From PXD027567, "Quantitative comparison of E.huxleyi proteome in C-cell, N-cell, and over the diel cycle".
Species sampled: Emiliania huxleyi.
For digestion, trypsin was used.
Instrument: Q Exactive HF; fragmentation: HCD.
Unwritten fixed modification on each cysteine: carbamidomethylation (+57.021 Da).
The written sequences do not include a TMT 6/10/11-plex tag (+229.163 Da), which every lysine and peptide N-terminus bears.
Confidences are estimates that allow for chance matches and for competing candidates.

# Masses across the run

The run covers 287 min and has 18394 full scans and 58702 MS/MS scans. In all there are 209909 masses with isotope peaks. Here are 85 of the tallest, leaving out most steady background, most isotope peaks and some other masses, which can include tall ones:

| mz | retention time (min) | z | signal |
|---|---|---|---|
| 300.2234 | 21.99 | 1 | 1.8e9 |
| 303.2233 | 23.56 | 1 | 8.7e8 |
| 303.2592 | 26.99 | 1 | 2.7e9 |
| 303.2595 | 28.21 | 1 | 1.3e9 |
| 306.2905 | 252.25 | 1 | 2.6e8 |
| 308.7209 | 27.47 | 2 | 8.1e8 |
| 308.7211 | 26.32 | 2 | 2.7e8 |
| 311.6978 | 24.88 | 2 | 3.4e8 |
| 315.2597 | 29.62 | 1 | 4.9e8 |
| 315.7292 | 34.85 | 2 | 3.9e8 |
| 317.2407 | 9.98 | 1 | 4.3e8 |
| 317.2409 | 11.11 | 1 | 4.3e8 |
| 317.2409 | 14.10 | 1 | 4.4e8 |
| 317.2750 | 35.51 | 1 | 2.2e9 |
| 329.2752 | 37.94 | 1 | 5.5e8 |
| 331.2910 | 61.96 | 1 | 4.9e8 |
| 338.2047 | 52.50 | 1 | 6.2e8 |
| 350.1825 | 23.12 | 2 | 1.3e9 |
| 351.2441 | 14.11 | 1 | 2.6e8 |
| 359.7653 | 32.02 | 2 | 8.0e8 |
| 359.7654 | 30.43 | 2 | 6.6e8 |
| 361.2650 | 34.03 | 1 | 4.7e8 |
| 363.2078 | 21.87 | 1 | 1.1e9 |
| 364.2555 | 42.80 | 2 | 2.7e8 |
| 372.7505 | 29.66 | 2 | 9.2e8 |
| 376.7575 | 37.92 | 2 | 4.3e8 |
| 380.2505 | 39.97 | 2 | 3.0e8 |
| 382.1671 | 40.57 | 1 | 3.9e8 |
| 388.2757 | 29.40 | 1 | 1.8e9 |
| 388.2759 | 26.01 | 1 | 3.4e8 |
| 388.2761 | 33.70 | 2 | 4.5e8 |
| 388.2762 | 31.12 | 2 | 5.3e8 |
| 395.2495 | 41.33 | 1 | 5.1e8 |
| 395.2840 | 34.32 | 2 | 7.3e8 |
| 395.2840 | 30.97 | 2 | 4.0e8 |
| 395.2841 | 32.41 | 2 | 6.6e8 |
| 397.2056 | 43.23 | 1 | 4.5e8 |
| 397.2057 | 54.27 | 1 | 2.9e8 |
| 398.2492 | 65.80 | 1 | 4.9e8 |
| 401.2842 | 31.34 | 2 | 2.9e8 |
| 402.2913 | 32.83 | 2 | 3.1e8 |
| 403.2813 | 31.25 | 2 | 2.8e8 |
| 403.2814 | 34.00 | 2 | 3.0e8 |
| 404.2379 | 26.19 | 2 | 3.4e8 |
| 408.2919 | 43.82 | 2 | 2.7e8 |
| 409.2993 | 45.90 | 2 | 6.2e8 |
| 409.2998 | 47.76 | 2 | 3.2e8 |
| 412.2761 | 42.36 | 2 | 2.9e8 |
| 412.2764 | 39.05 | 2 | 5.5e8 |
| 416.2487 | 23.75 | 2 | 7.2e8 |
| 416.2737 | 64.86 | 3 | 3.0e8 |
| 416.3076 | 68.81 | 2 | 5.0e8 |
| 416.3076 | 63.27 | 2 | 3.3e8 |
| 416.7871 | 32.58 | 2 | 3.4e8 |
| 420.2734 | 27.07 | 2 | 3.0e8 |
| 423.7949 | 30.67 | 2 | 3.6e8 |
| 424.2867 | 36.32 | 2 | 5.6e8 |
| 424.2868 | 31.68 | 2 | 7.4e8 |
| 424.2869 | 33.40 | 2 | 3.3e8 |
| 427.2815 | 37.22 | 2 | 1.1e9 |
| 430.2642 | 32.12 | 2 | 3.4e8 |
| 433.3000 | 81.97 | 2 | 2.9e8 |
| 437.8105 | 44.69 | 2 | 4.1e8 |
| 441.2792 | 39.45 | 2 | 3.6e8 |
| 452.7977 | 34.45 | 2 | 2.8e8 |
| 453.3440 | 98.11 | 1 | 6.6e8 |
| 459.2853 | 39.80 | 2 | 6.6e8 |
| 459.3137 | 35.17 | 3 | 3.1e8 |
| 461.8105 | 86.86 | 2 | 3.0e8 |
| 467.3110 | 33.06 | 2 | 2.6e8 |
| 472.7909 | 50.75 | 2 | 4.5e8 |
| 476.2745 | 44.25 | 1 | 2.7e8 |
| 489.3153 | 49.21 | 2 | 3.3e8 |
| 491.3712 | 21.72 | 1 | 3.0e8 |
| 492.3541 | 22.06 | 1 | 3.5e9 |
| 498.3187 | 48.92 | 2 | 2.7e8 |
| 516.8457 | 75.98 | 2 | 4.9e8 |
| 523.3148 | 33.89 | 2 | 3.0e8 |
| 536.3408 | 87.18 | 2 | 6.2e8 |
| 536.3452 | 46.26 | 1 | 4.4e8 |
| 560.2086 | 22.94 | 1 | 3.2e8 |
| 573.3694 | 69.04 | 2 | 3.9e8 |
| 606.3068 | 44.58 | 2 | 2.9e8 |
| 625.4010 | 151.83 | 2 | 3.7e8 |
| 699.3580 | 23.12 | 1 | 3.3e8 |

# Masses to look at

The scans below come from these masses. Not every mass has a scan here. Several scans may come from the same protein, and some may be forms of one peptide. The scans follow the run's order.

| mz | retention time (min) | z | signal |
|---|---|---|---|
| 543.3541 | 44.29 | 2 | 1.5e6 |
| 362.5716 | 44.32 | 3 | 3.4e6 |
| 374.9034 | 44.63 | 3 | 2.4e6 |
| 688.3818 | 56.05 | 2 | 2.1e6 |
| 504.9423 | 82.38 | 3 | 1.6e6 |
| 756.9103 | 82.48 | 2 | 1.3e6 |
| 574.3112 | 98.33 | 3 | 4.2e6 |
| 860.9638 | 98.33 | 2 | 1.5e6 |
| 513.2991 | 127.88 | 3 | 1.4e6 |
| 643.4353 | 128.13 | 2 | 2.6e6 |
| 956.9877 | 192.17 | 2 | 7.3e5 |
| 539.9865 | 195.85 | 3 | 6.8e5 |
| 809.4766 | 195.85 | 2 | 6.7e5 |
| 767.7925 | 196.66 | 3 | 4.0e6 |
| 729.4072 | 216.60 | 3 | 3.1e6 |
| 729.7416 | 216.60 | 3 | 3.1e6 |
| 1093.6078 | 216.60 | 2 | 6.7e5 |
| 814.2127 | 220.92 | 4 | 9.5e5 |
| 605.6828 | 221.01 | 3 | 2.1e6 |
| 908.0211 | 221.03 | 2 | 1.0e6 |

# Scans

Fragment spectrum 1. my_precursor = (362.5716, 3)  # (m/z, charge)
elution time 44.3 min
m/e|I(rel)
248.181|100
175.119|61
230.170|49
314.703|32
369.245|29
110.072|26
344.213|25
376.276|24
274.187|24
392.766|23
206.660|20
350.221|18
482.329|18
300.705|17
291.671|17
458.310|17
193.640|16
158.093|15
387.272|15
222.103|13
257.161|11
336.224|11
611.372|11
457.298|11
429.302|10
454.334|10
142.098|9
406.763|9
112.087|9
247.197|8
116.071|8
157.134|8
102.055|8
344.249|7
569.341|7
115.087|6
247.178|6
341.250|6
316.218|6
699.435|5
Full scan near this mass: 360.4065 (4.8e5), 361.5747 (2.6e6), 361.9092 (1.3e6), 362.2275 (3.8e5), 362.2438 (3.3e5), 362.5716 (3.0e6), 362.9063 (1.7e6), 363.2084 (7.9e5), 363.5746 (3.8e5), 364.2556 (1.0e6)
Fragment ions: imm(E) = 102.055, imm(R-NH3) = 112.087, y1-NH3 = 158.093, y1 = 175.119, b1^2 = 193.640, whole tag = 230.170, y2-NH3 = 257.161, y2 = 274.187, b3^2 = 314.703, b4^2 = 350.221, y3 = 387.272, b5^2 = 406.763, y4 = 458.310, b2-NH3 = 482.329, y5-H2O = 569.341, b3-NH3 = 611.372, b4 = 699.435
Ranked matches:
1) RLEAIVR | 0.98

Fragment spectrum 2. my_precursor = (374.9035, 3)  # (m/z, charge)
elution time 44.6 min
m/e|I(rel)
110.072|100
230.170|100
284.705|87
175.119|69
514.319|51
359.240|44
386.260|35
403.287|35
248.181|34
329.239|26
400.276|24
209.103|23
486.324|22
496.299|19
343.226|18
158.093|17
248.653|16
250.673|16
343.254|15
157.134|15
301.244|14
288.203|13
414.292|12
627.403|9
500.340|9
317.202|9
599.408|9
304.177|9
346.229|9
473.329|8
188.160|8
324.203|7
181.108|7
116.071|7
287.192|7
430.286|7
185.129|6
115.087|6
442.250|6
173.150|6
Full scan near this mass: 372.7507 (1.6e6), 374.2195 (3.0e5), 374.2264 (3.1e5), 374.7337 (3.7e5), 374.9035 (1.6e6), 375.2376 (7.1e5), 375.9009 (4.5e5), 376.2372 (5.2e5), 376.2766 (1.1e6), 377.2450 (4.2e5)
Fragment ions: imm(H) = 110.072, internal AL-CO = 157.134, y1-NH3 = 158.093, y1 = 175.119, internal HA-CO = 181.108, internal AL = 185.129, internal HA = 209.103, whole tag = 230.170, y4^2 = 248.653, y2 = 288.203, a1 = 301.244, b1 = 329.239, y3 = 359.240, b2 = 386.260, a3 = 486.324, y4 = 496.299, b3 = 514.319, a4 = 599.408, b4 = 627.403
Ranked matches:
1) VGQLHALR | 0.99

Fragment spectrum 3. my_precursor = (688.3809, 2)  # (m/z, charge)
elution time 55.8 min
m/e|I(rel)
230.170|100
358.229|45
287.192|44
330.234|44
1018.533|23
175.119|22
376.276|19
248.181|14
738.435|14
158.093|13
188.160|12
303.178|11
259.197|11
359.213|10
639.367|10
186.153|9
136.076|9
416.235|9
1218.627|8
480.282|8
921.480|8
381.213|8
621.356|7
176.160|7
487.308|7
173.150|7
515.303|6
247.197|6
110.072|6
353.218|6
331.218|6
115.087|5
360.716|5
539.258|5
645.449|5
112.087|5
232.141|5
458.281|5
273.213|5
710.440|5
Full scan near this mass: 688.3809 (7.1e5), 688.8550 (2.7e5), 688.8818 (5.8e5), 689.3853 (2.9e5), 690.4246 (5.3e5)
Fragment ions: imm(R-NH3) = 112.087, imm(Y) = 136.076, y1-NH3 = 158.093, y1 = 175.119, whole tag = 230.170, y2 = 232.141, a1 = 259.197, b1 = 287.192, a2 = 330.234, b2 = 358.229, internal PPSV = 381.213, internal PPSVV = 480.282, y5 = 539.258, b5-H2O = 621.356, b5 = 639.367, a6 = 710.440, b6 = 738.435, y9 = 921.480, y10 = 1018.533
Ranked matches:
1) GAPPSVVYSGGR | 0.99

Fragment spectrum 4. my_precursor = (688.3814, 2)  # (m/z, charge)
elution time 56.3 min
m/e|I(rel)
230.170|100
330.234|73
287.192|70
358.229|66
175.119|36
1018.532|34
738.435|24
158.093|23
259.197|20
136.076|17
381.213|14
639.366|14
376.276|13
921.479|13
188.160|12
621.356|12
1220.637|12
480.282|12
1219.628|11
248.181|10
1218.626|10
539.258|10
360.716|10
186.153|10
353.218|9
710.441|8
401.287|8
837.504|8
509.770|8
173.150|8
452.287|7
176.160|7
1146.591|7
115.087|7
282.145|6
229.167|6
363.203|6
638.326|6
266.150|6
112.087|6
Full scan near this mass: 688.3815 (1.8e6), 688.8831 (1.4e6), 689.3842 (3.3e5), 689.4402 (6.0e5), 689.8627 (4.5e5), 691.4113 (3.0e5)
The same precursor as scan 3. The peaks in common include that scan's b1, b2, b5, b6, y1, y5, y9 and y10.
Fragment ions: imm(R-NH3) = 112.087, imm(Y) = 136.076, y1-NH3 = 158.093, y1 = 175.119, whole tag = 230.170, a1 = 259.197, internal APP = 266.150, internal PPS = 282.145, b1 = 287.192, a2 = 330.234, b2 = 358.229, internal PPSV = 381.213, internal PPSVV = 480.282, y10^2 = 509.770, y5 = 539.258, b5-H2O = 621.356, y6 = 638.326, b5 = 639.366, a6 = 710.441, b6 = 738.435, b7 = 837.504, y9 = 921.479, y10 = 1018.532
Ranked matches:
1) GAPPSVVYSGGR | 0.99

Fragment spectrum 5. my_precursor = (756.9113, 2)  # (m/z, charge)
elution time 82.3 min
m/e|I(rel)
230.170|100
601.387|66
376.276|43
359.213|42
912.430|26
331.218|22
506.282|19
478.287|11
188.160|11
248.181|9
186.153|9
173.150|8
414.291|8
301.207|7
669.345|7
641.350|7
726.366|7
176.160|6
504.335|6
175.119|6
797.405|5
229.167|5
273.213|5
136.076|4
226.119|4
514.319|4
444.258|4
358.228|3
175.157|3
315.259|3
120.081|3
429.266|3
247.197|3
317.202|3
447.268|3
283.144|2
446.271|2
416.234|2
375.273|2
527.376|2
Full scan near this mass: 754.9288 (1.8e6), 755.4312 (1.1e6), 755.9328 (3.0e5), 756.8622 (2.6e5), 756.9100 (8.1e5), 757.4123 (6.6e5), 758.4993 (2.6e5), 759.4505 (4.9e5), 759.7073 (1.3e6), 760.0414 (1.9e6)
Fragment ions: imm(F) = 120.081, imm(Y) = 136.076, internal PQ = 226.119, whole tag = 230.170, a1 = 331.218, b1 = 359.213, y1 = 376.276, a2 = 478.287, y2 = 504.335, b2 = 506.282, y3 = 601.387, a3 = 641.350, b3 = 669.345, b4 = 726.366, b5 = 797.405, b6 = 912.430
Ranked matches:
1) EFYGADPQK | 0.99

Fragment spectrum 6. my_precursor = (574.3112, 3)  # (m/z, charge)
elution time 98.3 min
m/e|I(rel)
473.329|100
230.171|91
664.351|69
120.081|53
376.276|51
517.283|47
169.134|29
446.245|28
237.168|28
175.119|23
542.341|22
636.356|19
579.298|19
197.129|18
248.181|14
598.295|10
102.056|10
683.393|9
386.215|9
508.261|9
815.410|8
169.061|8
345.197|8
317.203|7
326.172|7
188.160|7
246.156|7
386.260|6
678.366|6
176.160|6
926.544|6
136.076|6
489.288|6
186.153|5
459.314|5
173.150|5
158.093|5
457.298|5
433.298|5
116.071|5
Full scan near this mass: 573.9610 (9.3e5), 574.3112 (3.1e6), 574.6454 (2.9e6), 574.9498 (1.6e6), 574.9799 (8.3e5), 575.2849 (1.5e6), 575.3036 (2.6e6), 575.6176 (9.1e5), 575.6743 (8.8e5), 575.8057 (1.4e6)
Fragment ions: imm(E) = 102.056, imm(F) = 120.081, internal PV-CO = 169.134, internal PV = 197.129, whole tag = 230.171, y2^2 = 237.168, b1 = 317.203, internal PVE = 326.172, y1 = 376.276, b2 = 446.245, y2 = 473.329, a3 = 489.288, b3 = 517.283, a4 = 636.356, b4 = 664.351
Ranked matches:
1) SEAFPVEGSDPK | 0.99

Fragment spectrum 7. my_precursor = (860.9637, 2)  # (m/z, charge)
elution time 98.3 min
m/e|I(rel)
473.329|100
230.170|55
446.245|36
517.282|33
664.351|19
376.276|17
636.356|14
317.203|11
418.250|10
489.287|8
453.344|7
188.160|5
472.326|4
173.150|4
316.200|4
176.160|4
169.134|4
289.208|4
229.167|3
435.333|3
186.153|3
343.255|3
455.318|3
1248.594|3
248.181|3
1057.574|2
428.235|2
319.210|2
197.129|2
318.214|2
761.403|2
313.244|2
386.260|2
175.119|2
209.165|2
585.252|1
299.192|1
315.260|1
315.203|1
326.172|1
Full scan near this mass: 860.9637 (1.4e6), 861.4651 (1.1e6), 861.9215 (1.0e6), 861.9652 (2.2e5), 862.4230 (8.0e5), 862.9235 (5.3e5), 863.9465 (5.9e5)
Same neutral mass as scan 6, in a different charge state and at about the same time. Recurring here: scan 6's b1, b2, b3, b4, y1 and y2.
Fragment ions: internal PV-CO = 169.134, internal PV = 197.129, whole tag = 230.170, a1 = 289.208, b1 = 317.203, internal PVE = 326.172, y1 = 376.276, a2 = 418.250, b2-H2O = 428.235, b2 = 446.245, y2-H2O = 455.318, y2 = 473.329, a3 = 489.287, b3 = 517.282, internal PVEGSD = 585.252, a4 = 636.356, b4 = 664.351, b5 = 761.403, y8 = 1057.574, b10 = 1248.594
Ranked matches:
1) SEAFPVEGSDPK | 0.99

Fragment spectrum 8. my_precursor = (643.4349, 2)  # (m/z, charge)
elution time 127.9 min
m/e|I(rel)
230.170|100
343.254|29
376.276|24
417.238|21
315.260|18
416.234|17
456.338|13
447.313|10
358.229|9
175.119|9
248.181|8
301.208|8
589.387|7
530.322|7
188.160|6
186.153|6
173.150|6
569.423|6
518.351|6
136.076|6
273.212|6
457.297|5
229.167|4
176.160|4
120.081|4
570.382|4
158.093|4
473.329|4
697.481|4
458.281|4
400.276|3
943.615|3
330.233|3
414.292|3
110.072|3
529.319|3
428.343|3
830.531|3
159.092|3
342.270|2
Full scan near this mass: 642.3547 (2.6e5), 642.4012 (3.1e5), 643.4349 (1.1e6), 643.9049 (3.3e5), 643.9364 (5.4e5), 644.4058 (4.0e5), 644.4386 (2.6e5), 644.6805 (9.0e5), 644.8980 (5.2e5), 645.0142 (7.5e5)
Fragment ions: whole tag = 230.170, a1 = 315.260, b1 = 343.254, y1 = 376.276, a2 = 428.343, y2 = 447.313, b2 = 456.338, y3 = 518.351, b3 = 569.423, y4 = 589.387, b4 = 697.481, y6 = 830.531, y7 = 943.615
Ranked matches:
1) IILQAAAK | 0.98

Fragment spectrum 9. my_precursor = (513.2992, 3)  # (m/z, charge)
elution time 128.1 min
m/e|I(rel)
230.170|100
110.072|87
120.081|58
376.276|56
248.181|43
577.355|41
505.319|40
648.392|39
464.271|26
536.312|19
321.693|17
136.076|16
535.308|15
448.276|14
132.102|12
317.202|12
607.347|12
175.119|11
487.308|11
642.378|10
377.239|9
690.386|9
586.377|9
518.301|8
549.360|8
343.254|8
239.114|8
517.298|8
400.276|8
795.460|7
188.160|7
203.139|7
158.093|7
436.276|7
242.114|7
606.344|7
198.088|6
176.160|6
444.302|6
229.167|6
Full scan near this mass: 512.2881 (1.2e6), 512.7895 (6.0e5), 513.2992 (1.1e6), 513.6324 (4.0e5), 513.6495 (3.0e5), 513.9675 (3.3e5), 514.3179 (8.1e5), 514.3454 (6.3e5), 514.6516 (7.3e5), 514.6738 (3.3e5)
Fragment ions: imm(H) = 110.072, imm(F) = 120.081, whole tag = 230.170, internal TH = 239.114, b1 = 317.202, y3^2 = 321.693, y1 = 376.276, a2 = 436.276, b2 = 464.271, y2-H2O = 487.308, y2 = 505.319, a3 = 549.360, b3 = 577.355, y3 = 642.378, b4 = 648.392, b5 = 795.460
Ranked matches:
1) SFLAFTHEK | 0.99

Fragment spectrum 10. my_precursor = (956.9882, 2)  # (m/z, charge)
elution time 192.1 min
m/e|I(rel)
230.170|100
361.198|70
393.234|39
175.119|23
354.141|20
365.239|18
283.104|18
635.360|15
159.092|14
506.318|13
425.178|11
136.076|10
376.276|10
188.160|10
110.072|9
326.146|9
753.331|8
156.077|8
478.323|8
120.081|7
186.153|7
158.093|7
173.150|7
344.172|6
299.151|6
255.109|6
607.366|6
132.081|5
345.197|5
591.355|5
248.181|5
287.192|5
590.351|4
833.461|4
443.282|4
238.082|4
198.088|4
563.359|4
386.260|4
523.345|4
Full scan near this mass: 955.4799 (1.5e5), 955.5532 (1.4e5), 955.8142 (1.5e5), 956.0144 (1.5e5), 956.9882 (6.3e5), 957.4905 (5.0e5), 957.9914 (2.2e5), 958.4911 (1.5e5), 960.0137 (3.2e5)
Fragment ions: imm(Y) = 136.076, y1-NH3 = 158.093, imm(W) = 159.092, y1 = 175.119, whole tag = 230.170, y2-NH3 = 344.172, y2 = 361.198, a1 = 365.239, b1 = 393.234, a2 = 478.323, b2 = 506.318, a3 = 607.366, b3 = 635.360, y6 = 753.331, b5 = 833.461
Ranked matches:
1) YIEPTVLDYGGDWR | 0.95

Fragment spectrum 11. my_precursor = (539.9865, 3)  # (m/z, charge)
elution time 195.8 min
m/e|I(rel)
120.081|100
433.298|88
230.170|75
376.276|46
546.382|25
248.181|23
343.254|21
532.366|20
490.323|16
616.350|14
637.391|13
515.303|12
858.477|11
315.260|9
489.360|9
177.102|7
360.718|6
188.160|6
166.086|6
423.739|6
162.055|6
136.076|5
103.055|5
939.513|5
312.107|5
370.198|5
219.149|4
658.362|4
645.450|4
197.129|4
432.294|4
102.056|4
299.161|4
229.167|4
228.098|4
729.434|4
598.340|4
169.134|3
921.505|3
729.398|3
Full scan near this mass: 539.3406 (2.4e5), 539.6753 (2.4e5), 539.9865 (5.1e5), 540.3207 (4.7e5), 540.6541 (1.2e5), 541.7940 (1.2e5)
Fragment ions: imm(F) = 120.081, whole tag = 230.170, a1 = 315.260, b1 = 343.254, y1 = 376.276, y2 = 433.298, b2 = 490.323, y3 = 532.366, b3 = 637.391, b7-H2O = 921.505, b7 = 939.513
Ranked matches:
1) IFFTGSGFVGK | 0.99
Probably co-isolated: IGDTIEIVGLK, 3+, precursor 539.34. Ions: y2 = 489.360, b3 = 515.303, y3 = 546.382, b4 = 616.350, y4 = 645.450, b5 = 729.434, b6 = 858.477

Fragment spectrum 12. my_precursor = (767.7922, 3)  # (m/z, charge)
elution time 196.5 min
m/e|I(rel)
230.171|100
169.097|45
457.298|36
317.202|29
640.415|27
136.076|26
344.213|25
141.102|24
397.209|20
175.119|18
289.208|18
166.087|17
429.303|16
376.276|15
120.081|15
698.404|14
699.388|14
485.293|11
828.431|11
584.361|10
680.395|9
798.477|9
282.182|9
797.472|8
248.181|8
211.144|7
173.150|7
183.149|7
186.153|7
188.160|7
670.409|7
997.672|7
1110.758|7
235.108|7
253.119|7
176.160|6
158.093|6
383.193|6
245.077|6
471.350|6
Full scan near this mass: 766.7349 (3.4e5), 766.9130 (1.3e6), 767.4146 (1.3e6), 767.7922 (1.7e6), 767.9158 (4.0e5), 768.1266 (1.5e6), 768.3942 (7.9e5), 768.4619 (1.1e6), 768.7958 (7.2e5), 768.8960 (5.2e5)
Fragment ions: imm(Y) = 136.076, y1-NH3 = 158.093, y1 = 175.119, whole tag = 230.171, a1 = 289.208, b1 = 317.202, internal PAVD = 383.193, a3 = 457.298, b3 = 485.293, b4 = 584.361, y6 = 640.415, b5 = 699.388, b6 = 828.431, y7 = 997.672, y8 = 1110.758
Ranked matches:
1) SPAVDEYTVLKPLLAAR | 0.99

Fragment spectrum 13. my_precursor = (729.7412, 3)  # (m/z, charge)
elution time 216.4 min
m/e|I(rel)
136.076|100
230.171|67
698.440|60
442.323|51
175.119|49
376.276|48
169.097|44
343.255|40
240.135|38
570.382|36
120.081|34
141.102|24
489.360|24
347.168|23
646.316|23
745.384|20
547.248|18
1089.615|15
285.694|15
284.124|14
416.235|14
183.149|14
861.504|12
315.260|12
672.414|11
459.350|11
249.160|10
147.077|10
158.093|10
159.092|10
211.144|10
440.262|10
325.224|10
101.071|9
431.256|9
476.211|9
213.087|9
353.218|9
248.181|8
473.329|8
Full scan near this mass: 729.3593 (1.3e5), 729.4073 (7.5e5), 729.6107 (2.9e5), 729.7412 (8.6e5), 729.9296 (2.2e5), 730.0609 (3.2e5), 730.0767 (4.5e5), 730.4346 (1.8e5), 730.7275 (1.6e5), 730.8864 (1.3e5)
Fragment ions: imm(Q) = 101.071, imm(Y) = 136.076, internal PA-CO = 141.102, y1-NH3 = 158.093, internal PA = 169.097, y1 = 175.119, internal DP = 213.087, whole tag = 230.171, internal PAA = 240.135, internal DPA = 284.124, a1 = 315.260, b1 = 343.255, y3 = 347.168, internal PAAI = 353.218, b2 = 442.323, y4 = 476.211, y5 = 547.248, b3 = 570.382, y6 = 646.316, b4 = 698.440, y7 = 745.384, b5 = 861.504, b7 = 1089.615
Ranked matches:
1) LVQQYLDPAAIVVAEGDR selected as M+1 | 0.99

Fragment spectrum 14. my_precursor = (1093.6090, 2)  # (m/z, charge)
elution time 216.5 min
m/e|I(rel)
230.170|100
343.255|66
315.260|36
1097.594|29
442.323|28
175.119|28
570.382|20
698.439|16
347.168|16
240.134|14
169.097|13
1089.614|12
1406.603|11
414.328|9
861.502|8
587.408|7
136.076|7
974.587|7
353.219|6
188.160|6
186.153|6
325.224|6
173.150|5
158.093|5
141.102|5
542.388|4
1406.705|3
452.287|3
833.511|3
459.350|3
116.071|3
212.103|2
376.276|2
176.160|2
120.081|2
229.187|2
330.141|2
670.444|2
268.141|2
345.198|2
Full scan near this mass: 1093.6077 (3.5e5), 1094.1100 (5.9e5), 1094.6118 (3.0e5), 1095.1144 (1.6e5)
Fragment ions: imm(Y) = 136.076, internal PA-CO = 141.102, y1-NH3 = 158.093, internal PA = 169.097, y1 = 175.119, whole tag = 230.170, internal PAA = 240.134, a1 = 315.260, y3-NH3 = 330.141, b1 = 343.255, y3 = 347.168, internal PAAI = 353.219, a2 = 414.328, b2 = 442.323, internal PAAIV = 452.287, a3 = 542.388, b3 = 570.382, a4 = 670.444, b4 = 698.439, a5 = 833.511, b5 = 861.502, b6 = 974.587, b7 = 1089.614, y11 = 1097.594
Ranked matches:
1) LVQQYLDPAAIVVAEGDR | 0.98

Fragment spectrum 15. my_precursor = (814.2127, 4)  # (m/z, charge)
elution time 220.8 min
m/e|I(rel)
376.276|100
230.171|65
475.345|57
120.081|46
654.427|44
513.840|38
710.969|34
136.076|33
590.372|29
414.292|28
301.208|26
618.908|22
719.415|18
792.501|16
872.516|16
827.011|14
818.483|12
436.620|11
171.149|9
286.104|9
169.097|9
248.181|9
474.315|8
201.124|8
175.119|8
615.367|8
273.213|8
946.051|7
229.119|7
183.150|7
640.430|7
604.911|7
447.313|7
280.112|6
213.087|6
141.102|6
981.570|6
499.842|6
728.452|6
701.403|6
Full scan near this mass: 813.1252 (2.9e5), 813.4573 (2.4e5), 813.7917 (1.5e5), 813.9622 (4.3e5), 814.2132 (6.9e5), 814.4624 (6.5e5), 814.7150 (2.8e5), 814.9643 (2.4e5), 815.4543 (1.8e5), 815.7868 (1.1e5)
Fragment ions: imm(F) = 120.081, imm(Y) = 136.076, internal VE-CO = 201.124, internal VE = 229.119, whole tag = 230.171, a1 = 273.213, b1 = 301.208, y1 = 376.276, b2 = 414.292, y2 = 475.345, b6^2 = 513.840, y3 = 590.372, b8^2 = 618.908, b9^2 = 654.427, y4-H2O = 701.403, b10^2 = 710.969, y4 = 719.415, b11^2 = 792.501, y5 = 818.483, b12^2 = 872.516, b13^2 = 946.051, b14^2 = 981.570
Ranked matches:
1) ALPTGKPLALYCFATDSAVVEDVK selected as M+1 | 0.99

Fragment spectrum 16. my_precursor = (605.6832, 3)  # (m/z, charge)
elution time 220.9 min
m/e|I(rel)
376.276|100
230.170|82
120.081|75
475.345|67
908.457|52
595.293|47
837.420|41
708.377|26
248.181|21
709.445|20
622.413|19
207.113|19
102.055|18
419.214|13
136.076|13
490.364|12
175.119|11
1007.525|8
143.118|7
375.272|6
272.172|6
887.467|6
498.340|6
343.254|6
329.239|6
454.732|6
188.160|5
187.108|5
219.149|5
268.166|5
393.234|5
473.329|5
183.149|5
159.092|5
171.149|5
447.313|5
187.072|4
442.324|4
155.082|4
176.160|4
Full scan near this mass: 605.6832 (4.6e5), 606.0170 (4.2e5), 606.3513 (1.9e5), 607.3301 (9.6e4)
Fragment ions: imm(E) = 102.055, imm(F) = 120.081, imm(Y) = 136.076, internal VS = 187.108, whole tag = 230.170, y1 = 376.276, b1 = 393.234, y2 = 475.345, b3 = 595.293, y3 = 622.413, b4 = 708.377, y4 = 709.445, b5 = 837.420, b6 = 908.457, b7 = 1007.525
Ranked matches:
1) YSDLEAVVSFVK | 0.99

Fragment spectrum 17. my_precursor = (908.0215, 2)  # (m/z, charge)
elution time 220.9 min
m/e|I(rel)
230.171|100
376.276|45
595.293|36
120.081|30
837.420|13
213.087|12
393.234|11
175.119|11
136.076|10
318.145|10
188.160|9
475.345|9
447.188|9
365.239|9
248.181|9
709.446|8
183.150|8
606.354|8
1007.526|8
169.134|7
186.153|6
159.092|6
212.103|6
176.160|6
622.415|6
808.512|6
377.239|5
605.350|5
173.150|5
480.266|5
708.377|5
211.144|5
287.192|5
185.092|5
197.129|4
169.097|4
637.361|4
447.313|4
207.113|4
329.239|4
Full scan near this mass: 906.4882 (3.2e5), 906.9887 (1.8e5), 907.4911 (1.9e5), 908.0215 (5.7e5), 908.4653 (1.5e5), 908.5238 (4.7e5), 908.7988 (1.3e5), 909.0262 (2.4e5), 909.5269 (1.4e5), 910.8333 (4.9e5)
The same neutral mass as scan 16, at another charge and at about the same time. The peaks in common include that scan's b3, b4, b5, b7, y1, y2, y3 and y4.
Fragment ions: imm(F) = 120.081, imm(Y) = 136.076, whole tag = 230.171, a1 = 365.239, y1 = 376.276, b1 = 393.234, y2 = 475.345, b2 = 480.266, b3 = 595.293, y3 = 622.415, b4 = 708.377, y4 = 709.446, y5 = 808.512, b5 = 837.420, b7 = 1007.526
Ranked matches:
1) YSDLEAVVSFVK | 0.99

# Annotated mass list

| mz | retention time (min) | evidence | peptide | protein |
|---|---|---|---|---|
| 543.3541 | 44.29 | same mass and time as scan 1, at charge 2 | RLEAIVR | Aldehyde dehydrogenase (R1DXJ7) |
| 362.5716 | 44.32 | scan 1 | RLEAIVR | Aldehyde dehydrogenase (R1DXJ7) |
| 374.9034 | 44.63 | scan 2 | VGQLHALR | Aldehyde dehydrogenase (R1DXJ7) |
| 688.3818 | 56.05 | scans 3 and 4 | GAPPSVVYSGGR | Aldehyde dehydrogenase (R1DXJ7) |
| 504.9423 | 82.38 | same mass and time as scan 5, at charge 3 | EFYGADPQK | Aldehyde dehydrogenase (R1DXJ7) |
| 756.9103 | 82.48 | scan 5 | EFYGADPQK | Aldehyde dehydrogenase (R1DXJ7) |
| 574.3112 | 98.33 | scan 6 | SEAFPVEGSDPK | Aldehyde dehydrogenase (R1DXJ7) |
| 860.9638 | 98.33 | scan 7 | SEAFPVEGSDPK | Aldehyde dehydrogenase (R1DXJ7) |
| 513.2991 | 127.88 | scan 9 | SFLAFTHEK | Aldehyde dehydrogenase (R1DXJ7) |
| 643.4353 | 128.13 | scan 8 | IILQAAAK | Aldehyde dehydrogenase (R1DXJ7) |
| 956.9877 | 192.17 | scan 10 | YIEPTVLDYGGDWR | Aldehyde dehydrogenase (R1DXJ7) |
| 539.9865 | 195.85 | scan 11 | IFFTGSGFVGK | Aldehyde dehydrogenase (R1DXJ7) |
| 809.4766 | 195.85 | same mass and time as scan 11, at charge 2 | IFFTGSGFVGK | Aldehyde dehydrogenase (R1DXJ7) |
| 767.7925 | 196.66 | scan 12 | SPAVDEYTVLKPLLAAR | Aldehyde dehydrogenase (R1DXJ7) |
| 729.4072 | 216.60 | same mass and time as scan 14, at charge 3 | LVQQYLDPAAIVVAEGDR | Aldehyde dehydrogenase (R1DXJ7) |
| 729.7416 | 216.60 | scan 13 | LVQQYLDPAAIVVAEGDR selected as M+1 | Aldehyde dehydrogenase (R1DXJ7) |
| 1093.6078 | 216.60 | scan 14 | LVQQYLDPAAIVVAEGDR | Aldehyde dehydrogenase (R1DXJ7) |
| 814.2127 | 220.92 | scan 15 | ALPTGKPLALYCFATDSAVVEDVK selected as M+1 | Aldehyde dehydrogenase (R1DXJ7) |
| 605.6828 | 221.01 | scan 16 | YSDLEAVVSFVK | Aldehyde dehydrogenase (R1DXJ7) |
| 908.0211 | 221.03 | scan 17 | YSDLEAVVSFVK | Aldehyde dehydrogenase (R1DXJ7) |

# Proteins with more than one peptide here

- Scans 1, 2, 3, 4, 5, 6, 7, 8, 9, 10, 11, 12, 13, 14, 15, 16 and 17: 13 peptides of Aldehyde dehydrogenase (EMIHUDRAFT_349815, R1DXJ7). These scans cover residues 6-17, 68-75, 194-211, 225-243, 311-319, 334-352, 359-372, 394-429, 469-477 and 483-499 of its 557 residues.